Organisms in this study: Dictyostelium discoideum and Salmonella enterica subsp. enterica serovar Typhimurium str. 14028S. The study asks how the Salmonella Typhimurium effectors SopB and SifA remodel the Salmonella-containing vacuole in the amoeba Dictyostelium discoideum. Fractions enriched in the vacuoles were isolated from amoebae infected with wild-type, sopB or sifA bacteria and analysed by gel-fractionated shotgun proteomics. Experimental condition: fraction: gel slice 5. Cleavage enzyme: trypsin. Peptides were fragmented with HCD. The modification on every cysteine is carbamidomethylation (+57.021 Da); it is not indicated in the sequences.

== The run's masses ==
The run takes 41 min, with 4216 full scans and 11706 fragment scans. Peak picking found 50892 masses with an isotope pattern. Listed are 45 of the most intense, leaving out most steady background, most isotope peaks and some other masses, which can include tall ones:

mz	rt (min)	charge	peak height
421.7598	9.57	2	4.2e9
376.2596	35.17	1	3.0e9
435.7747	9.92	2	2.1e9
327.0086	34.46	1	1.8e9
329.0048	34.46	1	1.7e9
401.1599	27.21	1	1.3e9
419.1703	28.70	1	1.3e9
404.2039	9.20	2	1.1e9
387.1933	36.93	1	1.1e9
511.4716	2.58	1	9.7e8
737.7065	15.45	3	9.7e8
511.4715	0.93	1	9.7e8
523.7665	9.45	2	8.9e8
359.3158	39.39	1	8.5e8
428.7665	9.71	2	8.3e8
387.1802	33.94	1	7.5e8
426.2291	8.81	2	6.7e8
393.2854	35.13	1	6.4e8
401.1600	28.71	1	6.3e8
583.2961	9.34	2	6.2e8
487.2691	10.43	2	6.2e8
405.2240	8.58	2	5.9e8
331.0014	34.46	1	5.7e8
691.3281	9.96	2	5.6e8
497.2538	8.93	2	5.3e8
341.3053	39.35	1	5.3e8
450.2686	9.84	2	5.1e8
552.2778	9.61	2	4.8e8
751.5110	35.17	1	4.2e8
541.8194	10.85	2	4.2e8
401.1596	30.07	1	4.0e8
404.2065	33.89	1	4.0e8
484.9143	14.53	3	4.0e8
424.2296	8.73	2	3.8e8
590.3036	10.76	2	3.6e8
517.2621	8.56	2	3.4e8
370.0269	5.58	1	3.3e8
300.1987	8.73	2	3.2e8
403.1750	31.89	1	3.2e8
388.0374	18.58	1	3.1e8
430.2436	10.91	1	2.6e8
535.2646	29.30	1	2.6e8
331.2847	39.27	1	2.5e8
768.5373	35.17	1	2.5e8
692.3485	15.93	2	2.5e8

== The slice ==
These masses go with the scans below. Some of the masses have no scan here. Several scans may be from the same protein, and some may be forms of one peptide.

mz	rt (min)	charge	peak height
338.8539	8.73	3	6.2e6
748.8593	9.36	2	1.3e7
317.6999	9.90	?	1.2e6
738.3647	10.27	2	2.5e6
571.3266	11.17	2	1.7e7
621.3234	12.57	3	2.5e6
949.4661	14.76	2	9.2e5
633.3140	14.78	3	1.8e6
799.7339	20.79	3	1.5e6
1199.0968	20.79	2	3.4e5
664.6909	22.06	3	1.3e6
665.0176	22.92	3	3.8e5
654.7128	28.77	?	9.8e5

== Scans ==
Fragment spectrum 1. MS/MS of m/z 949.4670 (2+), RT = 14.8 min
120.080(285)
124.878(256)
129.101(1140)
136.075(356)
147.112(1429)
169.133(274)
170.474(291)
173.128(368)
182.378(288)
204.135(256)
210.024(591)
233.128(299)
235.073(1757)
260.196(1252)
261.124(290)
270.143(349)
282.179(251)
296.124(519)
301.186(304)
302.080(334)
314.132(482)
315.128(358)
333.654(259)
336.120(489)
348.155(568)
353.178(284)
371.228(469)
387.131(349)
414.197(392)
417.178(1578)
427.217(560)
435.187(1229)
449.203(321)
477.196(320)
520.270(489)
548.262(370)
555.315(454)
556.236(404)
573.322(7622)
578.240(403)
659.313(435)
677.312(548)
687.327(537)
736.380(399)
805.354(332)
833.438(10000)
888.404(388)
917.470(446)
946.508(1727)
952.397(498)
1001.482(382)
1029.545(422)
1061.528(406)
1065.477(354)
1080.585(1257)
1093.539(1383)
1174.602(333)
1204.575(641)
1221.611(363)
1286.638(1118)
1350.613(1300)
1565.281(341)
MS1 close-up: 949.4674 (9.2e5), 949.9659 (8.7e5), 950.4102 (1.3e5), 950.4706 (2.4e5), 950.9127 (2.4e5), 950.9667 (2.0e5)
Assignment: VTSM[Oxidation]IEQM[Oxidation]IPYPSEIK
Probability correct: 99%
Source protein: Dolichyl-diphosphooligosaccharide--protein glycosyltransferase subunit 1 (ost1, Q54C27)
Peak annotations: [(833.438, "y7"), (573.322, "y5"), (235.073, "internal SM[Oxidation]"), (946.508, "y8"), (417.178, "b4-H2O"), (147.112, "y1"), (1093.539, "y9"), (260.196, "y2"), (435.187, "b4"), (129.101, "y1-H2O"), (1204.575, "y10-NH3"), (348.155, "internal SM[Oxidation]I"), (427.217, "internal PSEI"), (677.312, "b6"), (687.327, "internal PYPSEI"), (296.124, "internal PSE-H2O"), (952.397, "b8"), (336.120, "internal TSM[Oxidation]"), (314.132, "internal PSE"), (371.228, "y3-H2O"), (555.315, "y5-H2O"), (659.313, "b6-H2O"), (736.380, "y6"), (888.404, "b8-CH4SO"), (1001.482, "b9-CH4SO"), (548.262, "b5"), (173.128, "a2"), (1221.611, "y10"), (136.075, "Y immonium"), (1065.477, "b9"), (270.143, "b3-H2O"), (805.354, "b7"), (449.203, "internal TSM[Oxidation]I"), (477.196, "internal SM[Oxidation]IE"), (233.128, "internal M[Oxidation]I-CO"), (261.124, "internal M[Oxidation]I")]

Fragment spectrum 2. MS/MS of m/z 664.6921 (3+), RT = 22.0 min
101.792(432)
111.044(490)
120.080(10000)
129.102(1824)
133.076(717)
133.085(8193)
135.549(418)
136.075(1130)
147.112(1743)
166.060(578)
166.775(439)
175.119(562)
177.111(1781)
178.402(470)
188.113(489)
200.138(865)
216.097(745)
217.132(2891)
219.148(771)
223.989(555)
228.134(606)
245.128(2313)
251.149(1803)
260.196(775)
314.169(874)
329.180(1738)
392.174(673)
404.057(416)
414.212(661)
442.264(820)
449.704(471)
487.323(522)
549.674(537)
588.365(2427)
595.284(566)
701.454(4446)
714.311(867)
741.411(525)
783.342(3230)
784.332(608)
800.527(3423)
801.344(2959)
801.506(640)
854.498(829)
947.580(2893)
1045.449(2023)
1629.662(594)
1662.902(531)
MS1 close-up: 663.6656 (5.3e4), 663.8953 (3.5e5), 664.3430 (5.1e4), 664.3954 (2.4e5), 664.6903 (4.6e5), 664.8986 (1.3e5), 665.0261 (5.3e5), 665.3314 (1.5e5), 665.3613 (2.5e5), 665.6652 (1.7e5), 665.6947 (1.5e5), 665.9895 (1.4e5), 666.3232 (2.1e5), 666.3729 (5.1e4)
Assignment: IHYENGSPFFVLTNLLK
Probability correct: 99%
Source protein: Dolichyl-diphosphooligosaccharide--protein glycosyltransferase subunit 1 (ost1, Q54C27)
Peak annotations: [(120.080, "F immonium"), (701.454, "y6"), (800.527, "y7"), (783.342, "b7-H2O"), (801.344, "b7"), (947.580, "y8"), (217.132, "internal PF-CO"), (588.365, "y5"), (245.128, "internal PF"), (1045.449, "b9"), (129.102, "y1-H2O"), (251.149, "b2"), (147.112, "y1"), (329.180, "internal LTN"), (136.075, "Y immonium"), (714.311, "b6"), (200.138, "internal NL-CO"), (442.264, "internal LTNL"), (260.196, "y2"), (216.097, "internal TN"), (392.174, "b7-H2O(2+)"), (414.212, "b3"), (784.332, "b7-NH3"), (228.134, "internal NL"), (487.323, "y4"), (449.704, "b8(2+)")]

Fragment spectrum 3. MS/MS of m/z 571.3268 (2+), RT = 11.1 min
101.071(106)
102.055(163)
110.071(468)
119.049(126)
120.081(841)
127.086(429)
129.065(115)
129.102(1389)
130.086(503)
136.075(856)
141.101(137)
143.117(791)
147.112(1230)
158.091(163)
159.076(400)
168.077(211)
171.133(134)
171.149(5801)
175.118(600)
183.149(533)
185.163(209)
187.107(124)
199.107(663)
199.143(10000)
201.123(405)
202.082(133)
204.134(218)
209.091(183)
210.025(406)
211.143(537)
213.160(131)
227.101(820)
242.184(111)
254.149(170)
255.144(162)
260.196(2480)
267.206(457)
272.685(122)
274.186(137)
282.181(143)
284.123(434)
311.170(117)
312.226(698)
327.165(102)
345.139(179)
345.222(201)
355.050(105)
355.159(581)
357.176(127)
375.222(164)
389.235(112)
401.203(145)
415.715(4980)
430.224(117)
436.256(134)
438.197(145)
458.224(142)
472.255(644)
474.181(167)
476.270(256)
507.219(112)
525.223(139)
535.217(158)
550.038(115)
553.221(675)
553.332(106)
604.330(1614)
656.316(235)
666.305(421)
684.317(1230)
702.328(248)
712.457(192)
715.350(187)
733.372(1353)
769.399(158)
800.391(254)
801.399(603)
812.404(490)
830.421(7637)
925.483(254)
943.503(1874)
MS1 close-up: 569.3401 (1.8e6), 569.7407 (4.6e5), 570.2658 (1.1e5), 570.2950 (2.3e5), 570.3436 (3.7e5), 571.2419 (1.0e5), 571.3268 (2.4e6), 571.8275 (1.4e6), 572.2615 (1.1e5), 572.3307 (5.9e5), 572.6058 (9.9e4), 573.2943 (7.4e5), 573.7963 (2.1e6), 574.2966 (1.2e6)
Assignment: VVLPEGATDIK
Probability correct: 99%
Source protein: Dolichyl-diphosphooligosaccharide--protein glycosyltransferase subunit 1 (ost1, Q54C27)
Peak annotations: [(199.143, "b2"), (830.421, "y8"), (171.149, "a2"), (415.715, "y8(2+)"), (260.196, "y2"), (943.503, "y9"), (604.330, "y6"), (129.102, "y1-H2O"), (733.372, "y7"), (147.112, "y1"), (227.101, "internal PE"), (312.226, "b3"), (199.107, "internal PE-CO"), (472.255, "y9(2+)"), (355.159, "internal PEGA"), (211.143, "internal LP"), (183.149, "internal LP-CO"), (130.086, "y1-NH3"), (812.404, "y8-H2O"), (284.123, "internal PEG"), (476.270, "y4"), (185.163, "internal VL-CO"), (209.091, "internal PE-H2O"), (345.139, "internal GATD"), (375.222, "y3"), (102.055, "E immonium"), (401.203, "internal ATDI"), (213.160, "internal VL"), (129.065, "internal GA"), (242.184, "y2-H2O"), (101.071, "internal GA-CO")]

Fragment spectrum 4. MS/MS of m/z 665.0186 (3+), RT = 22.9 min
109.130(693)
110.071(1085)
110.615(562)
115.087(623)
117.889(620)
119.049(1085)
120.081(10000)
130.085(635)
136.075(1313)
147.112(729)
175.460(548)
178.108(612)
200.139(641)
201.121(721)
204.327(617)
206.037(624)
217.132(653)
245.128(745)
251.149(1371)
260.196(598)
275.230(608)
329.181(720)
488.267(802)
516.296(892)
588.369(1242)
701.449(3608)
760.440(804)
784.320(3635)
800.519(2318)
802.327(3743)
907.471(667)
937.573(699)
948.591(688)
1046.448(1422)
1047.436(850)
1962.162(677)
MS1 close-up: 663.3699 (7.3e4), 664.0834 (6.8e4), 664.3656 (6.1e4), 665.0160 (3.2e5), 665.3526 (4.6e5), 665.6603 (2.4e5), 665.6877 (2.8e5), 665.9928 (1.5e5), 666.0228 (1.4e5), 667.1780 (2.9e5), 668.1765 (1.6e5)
Against scan 2, this peptide measures about 0.98 Da heavier. The peaks in common include that scan's b2, y1, y2, y5, y6 and y7. Shifted by that mass: that scan's b7 to 802.327, b9 to 1046.448.
Assignment: IHYEN[Deamidated]GSPFFVLTNLLK
Probability correct: 90%
Source protein: Dolichyl-diphosphooligosaccharide--protein glycosyltransferase subunit 1 (ost1, Q54C27)
Peak annotations: [(120.081, "F immonium"), (802.327, "b7"), (784.320, "b7-H2O"), (701.449, "y6"), (800.519, "y7"), (1046.448, "b9"), (251.149, "b2"), (136.075, "Y immonium"), (588.369, "y5"), (110.071, "H immonium"), (245.128, "internal PF"), (147.112, "y1"), (329.181, "internal LTN"), (217.132, "internal PF-CO"), (130.085, "y1-NH3"), (260.196, "y2")]

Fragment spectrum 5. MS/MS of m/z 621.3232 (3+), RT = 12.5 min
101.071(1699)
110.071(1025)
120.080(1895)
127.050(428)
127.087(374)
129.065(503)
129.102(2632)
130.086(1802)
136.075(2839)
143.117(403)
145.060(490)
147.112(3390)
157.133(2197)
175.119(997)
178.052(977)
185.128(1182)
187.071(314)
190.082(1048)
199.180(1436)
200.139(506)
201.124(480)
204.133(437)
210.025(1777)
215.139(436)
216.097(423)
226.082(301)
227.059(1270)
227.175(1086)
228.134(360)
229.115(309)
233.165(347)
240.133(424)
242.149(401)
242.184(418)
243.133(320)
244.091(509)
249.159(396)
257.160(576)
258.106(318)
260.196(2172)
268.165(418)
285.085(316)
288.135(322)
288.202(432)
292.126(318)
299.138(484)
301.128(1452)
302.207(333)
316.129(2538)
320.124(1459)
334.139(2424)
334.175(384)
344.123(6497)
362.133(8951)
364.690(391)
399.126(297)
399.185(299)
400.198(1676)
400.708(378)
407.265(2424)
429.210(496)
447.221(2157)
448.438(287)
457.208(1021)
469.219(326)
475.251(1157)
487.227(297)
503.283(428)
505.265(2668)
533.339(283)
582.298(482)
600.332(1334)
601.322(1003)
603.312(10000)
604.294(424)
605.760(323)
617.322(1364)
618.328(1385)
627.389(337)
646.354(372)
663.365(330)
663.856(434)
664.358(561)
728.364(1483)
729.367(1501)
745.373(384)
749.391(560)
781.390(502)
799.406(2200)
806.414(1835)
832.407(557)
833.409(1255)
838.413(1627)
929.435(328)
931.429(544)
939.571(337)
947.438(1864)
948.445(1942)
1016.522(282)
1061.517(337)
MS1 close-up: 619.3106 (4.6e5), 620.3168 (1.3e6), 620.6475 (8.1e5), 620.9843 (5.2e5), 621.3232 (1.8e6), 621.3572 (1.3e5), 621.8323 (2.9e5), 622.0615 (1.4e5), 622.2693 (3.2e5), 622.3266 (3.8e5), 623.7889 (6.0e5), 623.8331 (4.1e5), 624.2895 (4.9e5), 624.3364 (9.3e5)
Assignment: YHVSIQALDSQNNELK with an M+3 precursor
Probability correct: 90%
Source protein: Dolichyl-diphosphooligosaccharide--protein glycosyltransferase subunit 1 (ost1, Q54C27)
Peak annotations: [(147.112, "y1"), (136.075, "Y immonium"), (505.265, "b9-H2O(2+)"), (129.102, "y1-H2O"), (799.406, "b7"), (260.196, "y2"), (948.445, "y8 M+1"), (947.438, "y8"), (130.086, "y1-NH3"), (101.071, "Q immonium"), (400.198, "b3"), (729.367, "b6 M+1"), (728.364, "b6"), (301.128, "b2"), (618.328, "y5 M+1"), (617.322, "y5"), (833.409, "y7 M+1"), (110.071, "H immonium"), (832.407, "y7"), (781.390, "b7-H2O"), (582.298, "b5-H2O"), (503.283, "y4"), (242.184, "y2-H2O"), (364.690, "b6(2+)"), (745.373, "y6"), (929.435, "y8-H2O"), (469.219, "b4-H2O"), (487.227, "b4")]

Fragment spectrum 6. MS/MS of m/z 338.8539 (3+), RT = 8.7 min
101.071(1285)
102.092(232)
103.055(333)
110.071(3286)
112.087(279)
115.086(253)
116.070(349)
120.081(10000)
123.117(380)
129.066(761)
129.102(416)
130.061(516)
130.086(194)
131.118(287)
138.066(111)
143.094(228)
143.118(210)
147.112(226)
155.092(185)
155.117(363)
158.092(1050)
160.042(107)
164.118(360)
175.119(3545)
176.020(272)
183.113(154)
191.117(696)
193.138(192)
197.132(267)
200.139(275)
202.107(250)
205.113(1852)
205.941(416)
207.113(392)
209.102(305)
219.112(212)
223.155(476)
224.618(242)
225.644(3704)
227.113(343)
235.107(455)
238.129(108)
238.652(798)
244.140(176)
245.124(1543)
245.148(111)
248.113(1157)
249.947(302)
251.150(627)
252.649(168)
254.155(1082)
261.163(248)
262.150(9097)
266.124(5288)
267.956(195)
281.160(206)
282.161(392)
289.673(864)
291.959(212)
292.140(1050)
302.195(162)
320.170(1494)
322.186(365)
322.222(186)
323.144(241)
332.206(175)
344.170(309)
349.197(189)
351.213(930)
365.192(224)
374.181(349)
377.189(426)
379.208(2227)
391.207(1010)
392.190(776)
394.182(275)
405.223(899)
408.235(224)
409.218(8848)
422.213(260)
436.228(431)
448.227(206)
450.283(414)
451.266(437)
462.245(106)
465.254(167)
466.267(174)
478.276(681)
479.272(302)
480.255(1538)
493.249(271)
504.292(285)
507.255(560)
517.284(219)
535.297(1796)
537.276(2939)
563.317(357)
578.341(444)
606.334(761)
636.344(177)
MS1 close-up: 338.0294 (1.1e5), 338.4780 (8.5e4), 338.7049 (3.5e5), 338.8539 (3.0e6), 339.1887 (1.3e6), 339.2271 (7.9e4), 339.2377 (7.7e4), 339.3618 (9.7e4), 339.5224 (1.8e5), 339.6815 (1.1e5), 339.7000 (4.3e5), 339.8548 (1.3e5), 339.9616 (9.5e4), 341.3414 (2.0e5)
Assignment: GAHLVGAFSR
Probability correct: 99%
Source protein: Dolichyl-diphosphooligosaccharide--protein glycosyltransferase subunit 1 (ost1, Q54C27)
Peak annotations: [(120.081, "F immonium"), (262.150, "y2"), (409.218, "y3"), (266.124, "b3"), (175.119, "y1"), (110.071, "H immonium"), (537.276, "y5"), (379.208, "b4"), (205.113, "y3(2+)"), (535.297, "b6"), (245.124, "y2-NH3"), (480.255, "y4"), (101.071, "a2"), (248.113, "b3-H2O"), (158.092, "y1-NH3"), (391.207, "y3-H2O"), (351.213, "a4"), (392.190, "y3-NH3"), (129.066, "b2"), (606.334, "b7"), (191.117, "internal AF-CO"), (478.276, "b5"), (251.150, "internal HL"), (223.155, "internal HL-CO"), (235.107, "internal FS"), (578.341, "a7"), (450.283, "a5"), (207.113, "internal FS-CO"), (322.186, "internal AHL"), (209.102, "internal AH"), (112.087, "R-NH3 immonium"), (517.284, "b6-H2O"), (219.112, "internal AF"), (636.344, "y6"), (244.140, "y2-H2O"), (238.129, "a3"), (462.245, "y4-H2O")]

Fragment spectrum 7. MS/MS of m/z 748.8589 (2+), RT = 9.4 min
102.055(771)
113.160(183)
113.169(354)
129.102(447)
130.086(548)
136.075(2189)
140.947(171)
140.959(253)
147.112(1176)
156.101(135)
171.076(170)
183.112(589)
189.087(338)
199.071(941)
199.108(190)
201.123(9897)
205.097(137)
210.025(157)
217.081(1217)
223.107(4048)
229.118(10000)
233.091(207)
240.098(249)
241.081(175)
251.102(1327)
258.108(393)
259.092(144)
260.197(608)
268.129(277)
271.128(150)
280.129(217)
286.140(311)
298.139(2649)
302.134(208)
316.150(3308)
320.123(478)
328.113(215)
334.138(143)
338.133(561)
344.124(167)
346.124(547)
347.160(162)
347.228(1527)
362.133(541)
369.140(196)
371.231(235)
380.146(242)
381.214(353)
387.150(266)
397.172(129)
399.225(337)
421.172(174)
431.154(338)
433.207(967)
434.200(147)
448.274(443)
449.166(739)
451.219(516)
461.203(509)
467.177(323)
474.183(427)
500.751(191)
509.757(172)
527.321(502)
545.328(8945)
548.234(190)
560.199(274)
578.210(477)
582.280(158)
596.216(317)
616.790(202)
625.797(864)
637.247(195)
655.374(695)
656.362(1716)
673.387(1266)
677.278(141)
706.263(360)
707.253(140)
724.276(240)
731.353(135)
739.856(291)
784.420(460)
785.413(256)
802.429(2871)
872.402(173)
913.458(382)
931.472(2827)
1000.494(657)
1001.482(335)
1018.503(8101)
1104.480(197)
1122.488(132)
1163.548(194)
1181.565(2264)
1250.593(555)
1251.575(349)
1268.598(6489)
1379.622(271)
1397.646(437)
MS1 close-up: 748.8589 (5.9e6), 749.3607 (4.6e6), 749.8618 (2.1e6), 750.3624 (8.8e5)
Assignment: VESYSEEQPTSLK
Probability correct: 99%
Source protein: Dolichyl-diphosphooligosaccharide--protein glycosyltransferase subunit 1 (ost1, Q54C27)
Peak annotations: [(229.118, "b2"), (201.123, "a2"), (545.328, "y5"), (1018.503, "y9"), (1268.598, "y11"), (223.107, "internal SY-CO"), (316.150, "b3"), (802.429, "y7"), (931.472, "y8"), (298.139, "b3-H2O"), (1181.565, "y10"), (136.075, "Y immonium"), (656.362, "y6-NH3"), (347.228, "y3"), (251.102, "internal SY"), (673.387, "y6"), (217.081, "internal ES"), (147.112, "y1"), (199.071, "internal ES-H2O"), (625.797, "y11-H2O(2+)"), (102.055, "E immonium"), (655.374, "y6-H2O"), (1000.494, "y9-H2O"), (260.197, "y2"), (338.133, "internal SYS"), (1250.593, "y11-H2O"), (130.086, "y1-NH3"), (346.124, "internal SEE"), (362.133, "internal ESY-H2O"), (461.203, "b4-H2O"), (527.321, "y5-H2O"), (320.123, "internal SYS-H2O"), (784.420, "y7-H2O"), (129.102, "y1-H2O"), (448.274, "y4"), (1397.646, "y12"), (474.183, "internal SEEQ"), (258.108, "internal EQ"), (913.458, "y8-H2O"), (1251.575, "y11-NH3"), (189.087, "internal TS"), (399.225, "internal PTSL"), (1001.482, "y9-NH3"), (467.177, "internal ESYS"), (286.140, "internal PTS"), (739.856, "prec-H2O(2+)"), (268.129, "internal PTS-H2O"), (1379.622, "y12-H2O"), (387.150, "internal EEQ"), (240.098, "internal EQ-H2O"), (380.146, "internal ESY"), (328.113, "internal SEE-H2O"), (233.091, "internal SY-H2O"), (369.140, "internal EEQ-H2O"), (1163.548, "y10-H2O"), (500.751, "y9-H2O(2+)"), (548.234, "b5-H2O"), (199.108, "internal PT"), (241.081, "internal EE-H2O"), (509.757, "y9(2+)"), (171.076, "internal TS-H2O"), (582.280, "y10-H2O(2+)"), (259.092, "internal EE"), (677.278, "b6-H2O")]

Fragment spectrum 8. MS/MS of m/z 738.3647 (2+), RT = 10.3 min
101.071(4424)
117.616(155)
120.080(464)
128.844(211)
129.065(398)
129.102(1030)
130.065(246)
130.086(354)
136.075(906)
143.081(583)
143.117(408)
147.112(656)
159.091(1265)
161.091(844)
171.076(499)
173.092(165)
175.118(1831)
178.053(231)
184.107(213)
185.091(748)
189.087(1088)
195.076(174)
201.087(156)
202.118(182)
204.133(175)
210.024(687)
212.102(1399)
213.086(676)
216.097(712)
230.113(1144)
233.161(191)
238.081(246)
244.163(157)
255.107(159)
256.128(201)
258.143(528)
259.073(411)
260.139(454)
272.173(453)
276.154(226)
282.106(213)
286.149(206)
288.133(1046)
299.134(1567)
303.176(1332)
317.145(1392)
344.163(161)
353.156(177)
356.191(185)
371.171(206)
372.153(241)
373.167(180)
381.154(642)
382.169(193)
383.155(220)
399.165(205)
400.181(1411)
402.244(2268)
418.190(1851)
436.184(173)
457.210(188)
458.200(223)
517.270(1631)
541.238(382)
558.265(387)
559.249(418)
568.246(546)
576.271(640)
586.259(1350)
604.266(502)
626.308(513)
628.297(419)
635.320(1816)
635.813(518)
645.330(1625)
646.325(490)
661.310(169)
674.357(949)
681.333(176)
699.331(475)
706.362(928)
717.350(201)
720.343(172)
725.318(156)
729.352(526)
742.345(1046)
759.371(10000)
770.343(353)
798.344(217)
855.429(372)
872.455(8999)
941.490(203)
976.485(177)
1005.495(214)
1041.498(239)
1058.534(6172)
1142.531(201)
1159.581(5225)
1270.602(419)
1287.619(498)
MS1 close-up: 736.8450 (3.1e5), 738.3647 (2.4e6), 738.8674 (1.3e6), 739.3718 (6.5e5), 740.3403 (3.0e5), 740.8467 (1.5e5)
Assignment: TSQTWINQDVQR
Probability correct: 99%
Source protein: Dolichyl-diphosphooligosaccharide--protein glycosyltransferase subunit 1 (ost1, Q54C27)
Peak annotations: [(759.371, "y6"), (872.455, "y7"), (1058.534, "y8"), (1159.581, "y9"), (101.071, "Q immonium"), (402.244, "y3"), (418.190, "b4"), (175.118, "y1"), (635.320, "y10-H2O(2+)"), (517.270, "y4"), (645.330, "y5"), (299.134, "b3-H2O"), (400.181, "b4-H2O"), (212.102, "internal QT-H2O"), (317.145, "b3"), (586.259, "b5-H2O"), (303.176, "y2"), (159.091, "W immonium"), (230.113, "internal QT"), (189.087, "b2"), (288.133, "internal TW"), (742.345, "y6-NH3"), (161.091, "a2"), (216.097, "internal SQ"), (576.271, "a5"), (729.352, "prec-H2O(2+)"), (635.813, "y10-NH3(2+)"), (604.266, "b5"), (171.076, "b2-H2O"), (260.139, "internal TW-CO"), (628.297, "y5-NH3"), (1270.602, "y10-NH3"), (855.429, "y7-NH3"), (1041.498, "y8-NH3"), (286.149, "y2-NH3"), (717.350, "b6"), (356.191, "internal INQ"), (202.118, "internal QT-CO")]

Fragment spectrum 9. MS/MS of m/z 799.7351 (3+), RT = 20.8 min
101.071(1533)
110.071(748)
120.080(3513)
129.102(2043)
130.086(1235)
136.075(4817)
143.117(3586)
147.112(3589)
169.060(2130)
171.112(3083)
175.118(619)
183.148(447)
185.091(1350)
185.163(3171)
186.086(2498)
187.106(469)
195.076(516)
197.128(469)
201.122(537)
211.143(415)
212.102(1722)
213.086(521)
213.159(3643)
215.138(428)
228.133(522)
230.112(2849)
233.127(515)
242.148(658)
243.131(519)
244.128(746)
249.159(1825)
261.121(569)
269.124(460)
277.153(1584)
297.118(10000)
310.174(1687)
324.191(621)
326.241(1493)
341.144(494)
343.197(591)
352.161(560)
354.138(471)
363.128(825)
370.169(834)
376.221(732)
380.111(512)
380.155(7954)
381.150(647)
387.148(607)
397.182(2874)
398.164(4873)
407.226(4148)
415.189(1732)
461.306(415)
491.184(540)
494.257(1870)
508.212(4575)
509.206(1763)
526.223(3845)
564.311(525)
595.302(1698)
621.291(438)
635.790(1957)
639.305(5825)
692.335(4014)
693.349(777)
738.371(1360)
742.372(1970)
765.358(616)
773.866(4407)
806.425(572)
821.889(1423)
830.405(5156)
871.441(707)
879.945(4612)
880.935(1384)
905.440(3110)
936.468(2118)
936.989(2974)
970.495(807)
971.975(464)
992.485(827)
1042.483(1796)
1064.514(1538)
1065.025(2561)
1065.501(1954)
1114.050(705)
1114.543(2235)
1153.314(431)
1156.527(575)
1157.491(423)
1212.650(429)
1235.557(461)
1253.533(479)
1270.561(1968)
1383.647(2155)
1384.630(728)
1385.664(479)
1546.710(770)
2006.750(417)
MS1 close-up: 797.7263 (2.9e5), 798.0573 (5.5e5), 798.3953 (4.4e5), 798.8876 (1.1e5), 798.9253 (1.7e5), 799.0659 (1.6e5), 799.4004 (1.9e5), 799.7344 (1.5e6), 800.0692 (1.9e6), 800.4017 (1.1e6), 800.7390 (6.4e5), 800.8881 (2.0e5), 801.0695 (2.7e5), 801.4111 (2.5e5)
Assignment: [Gln->pyro-Glu]-QGQTQLVLYLNNHYFTSPYK
Probability correct: 99%
Source protein: Dolichyl-diphosphooligosaccharide--protein glycosyltransferase subunit 1 (ost1, Q54C27)
Peak annotations: [(297.118, "b3"), (380.155, "b4-H2O"), (639.305, "b6"), (830.405, "y13(2+)"), (398.164, "b4"), (136.075, "Y immonium"), (879.945, "y14(2+)"), (508.212, "b5-H2O"), (773.866, "y12(2+)"), (407.226, "y3"), (692.335, "y11(2+)"), (526.223, "b5"), (213.159, "internal LV"), (147.112, "y1"), (120.080, "F immonium"), (185.163, "internal LV-CO"), (905.440, "y7"), (230.112, "internal QT"), (186.086, "internal GQ"), (1383.647, "y11"), (169.060, "b2"), (936.468, "y15(2+)"), (129.102, "y1-H2O"), (742.372, "y6"), (1270.561, "y10"), (635.790, "y10(2+)"), (494.257, "y4"), (249.159, "internal LY-CO"), (1042.483, "y8"), (415.189, "internal GQTQ"), (212.102, "internal QT-H2O"), (595.302, "y5"), (310.174, "y2"), (277.153, "internal LY"), (101.071, "Q immonium"), (326.241, "internal LVL"), (821.889, "y13-NH3(2+)"), (738.371, "b7"), (185.091, "internal SP"), (130.086, "y1-NH3"), (370.169, "a4"), (1546.710, "y12"), (110.071, "H immonium"), (376.221, "internal VLY"), (871.441, "y14-NH3(2+)"), (242.148, "internal QL"), (765.358, "y12-NH3(2+)"), (343.197, "internal TQL"), (1156.527, "y9"), (261.121, "internal PY"), (228.133, "internal LN"), (233.127, "internal PY-CO"), (1253.533, "y10-NH3"), (269.124, "a3"), (621.291, "b6-H2O")]

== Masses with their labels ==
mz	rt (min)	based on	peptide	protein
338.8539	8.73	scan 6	GAHLVGAFSR	ost1
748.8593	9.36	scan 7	VESYSEEQPTSLK	ost1
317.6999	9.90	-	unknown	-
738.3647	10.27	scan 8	TSQTWINQDVQR	ost1
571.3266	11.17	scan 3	VVLPEGATDIK	ost1
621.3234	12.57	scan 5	YHVSIQALDSQNNELK with an M+3 precursor	ost1
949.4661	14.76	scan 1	VTSM[Oxidation]IEQM[Oxidation]IPYPSEIK	ost1
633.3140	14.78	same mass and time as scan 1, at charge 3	VTSM[Oxidation]IEQM[Oxidation]IPYPSEIK	ost1
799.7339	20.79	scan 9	[Gln->pyro-Glu]-QGQTQLVLYLNNHYFTSPYK	ost1
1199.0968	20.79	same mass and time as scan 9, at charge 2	[Gln->pyro-Glu]-QGQTQLVLYLNNHYFTSPYK	ost1
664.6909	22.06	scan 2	IHYENGSPFFVLTNLLK	ost1
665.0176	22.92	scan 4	IHYEN[Deamidated]GSPFFVLTNLLK	ost1
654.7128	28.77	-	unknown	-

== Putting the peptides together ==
- Scans 1, 2, 3, 4, 5, 6, 7, 8 and 9: 8 peptides of Dolichyl-diphosphooligosaccharide--protein glycosyltransferase subunit 1 (ost1, Q54C27). These scans cover residues 25-36, 71-86, 123-158, 173-185, 207-223, 245-254 and 364-374 of its 460 residues.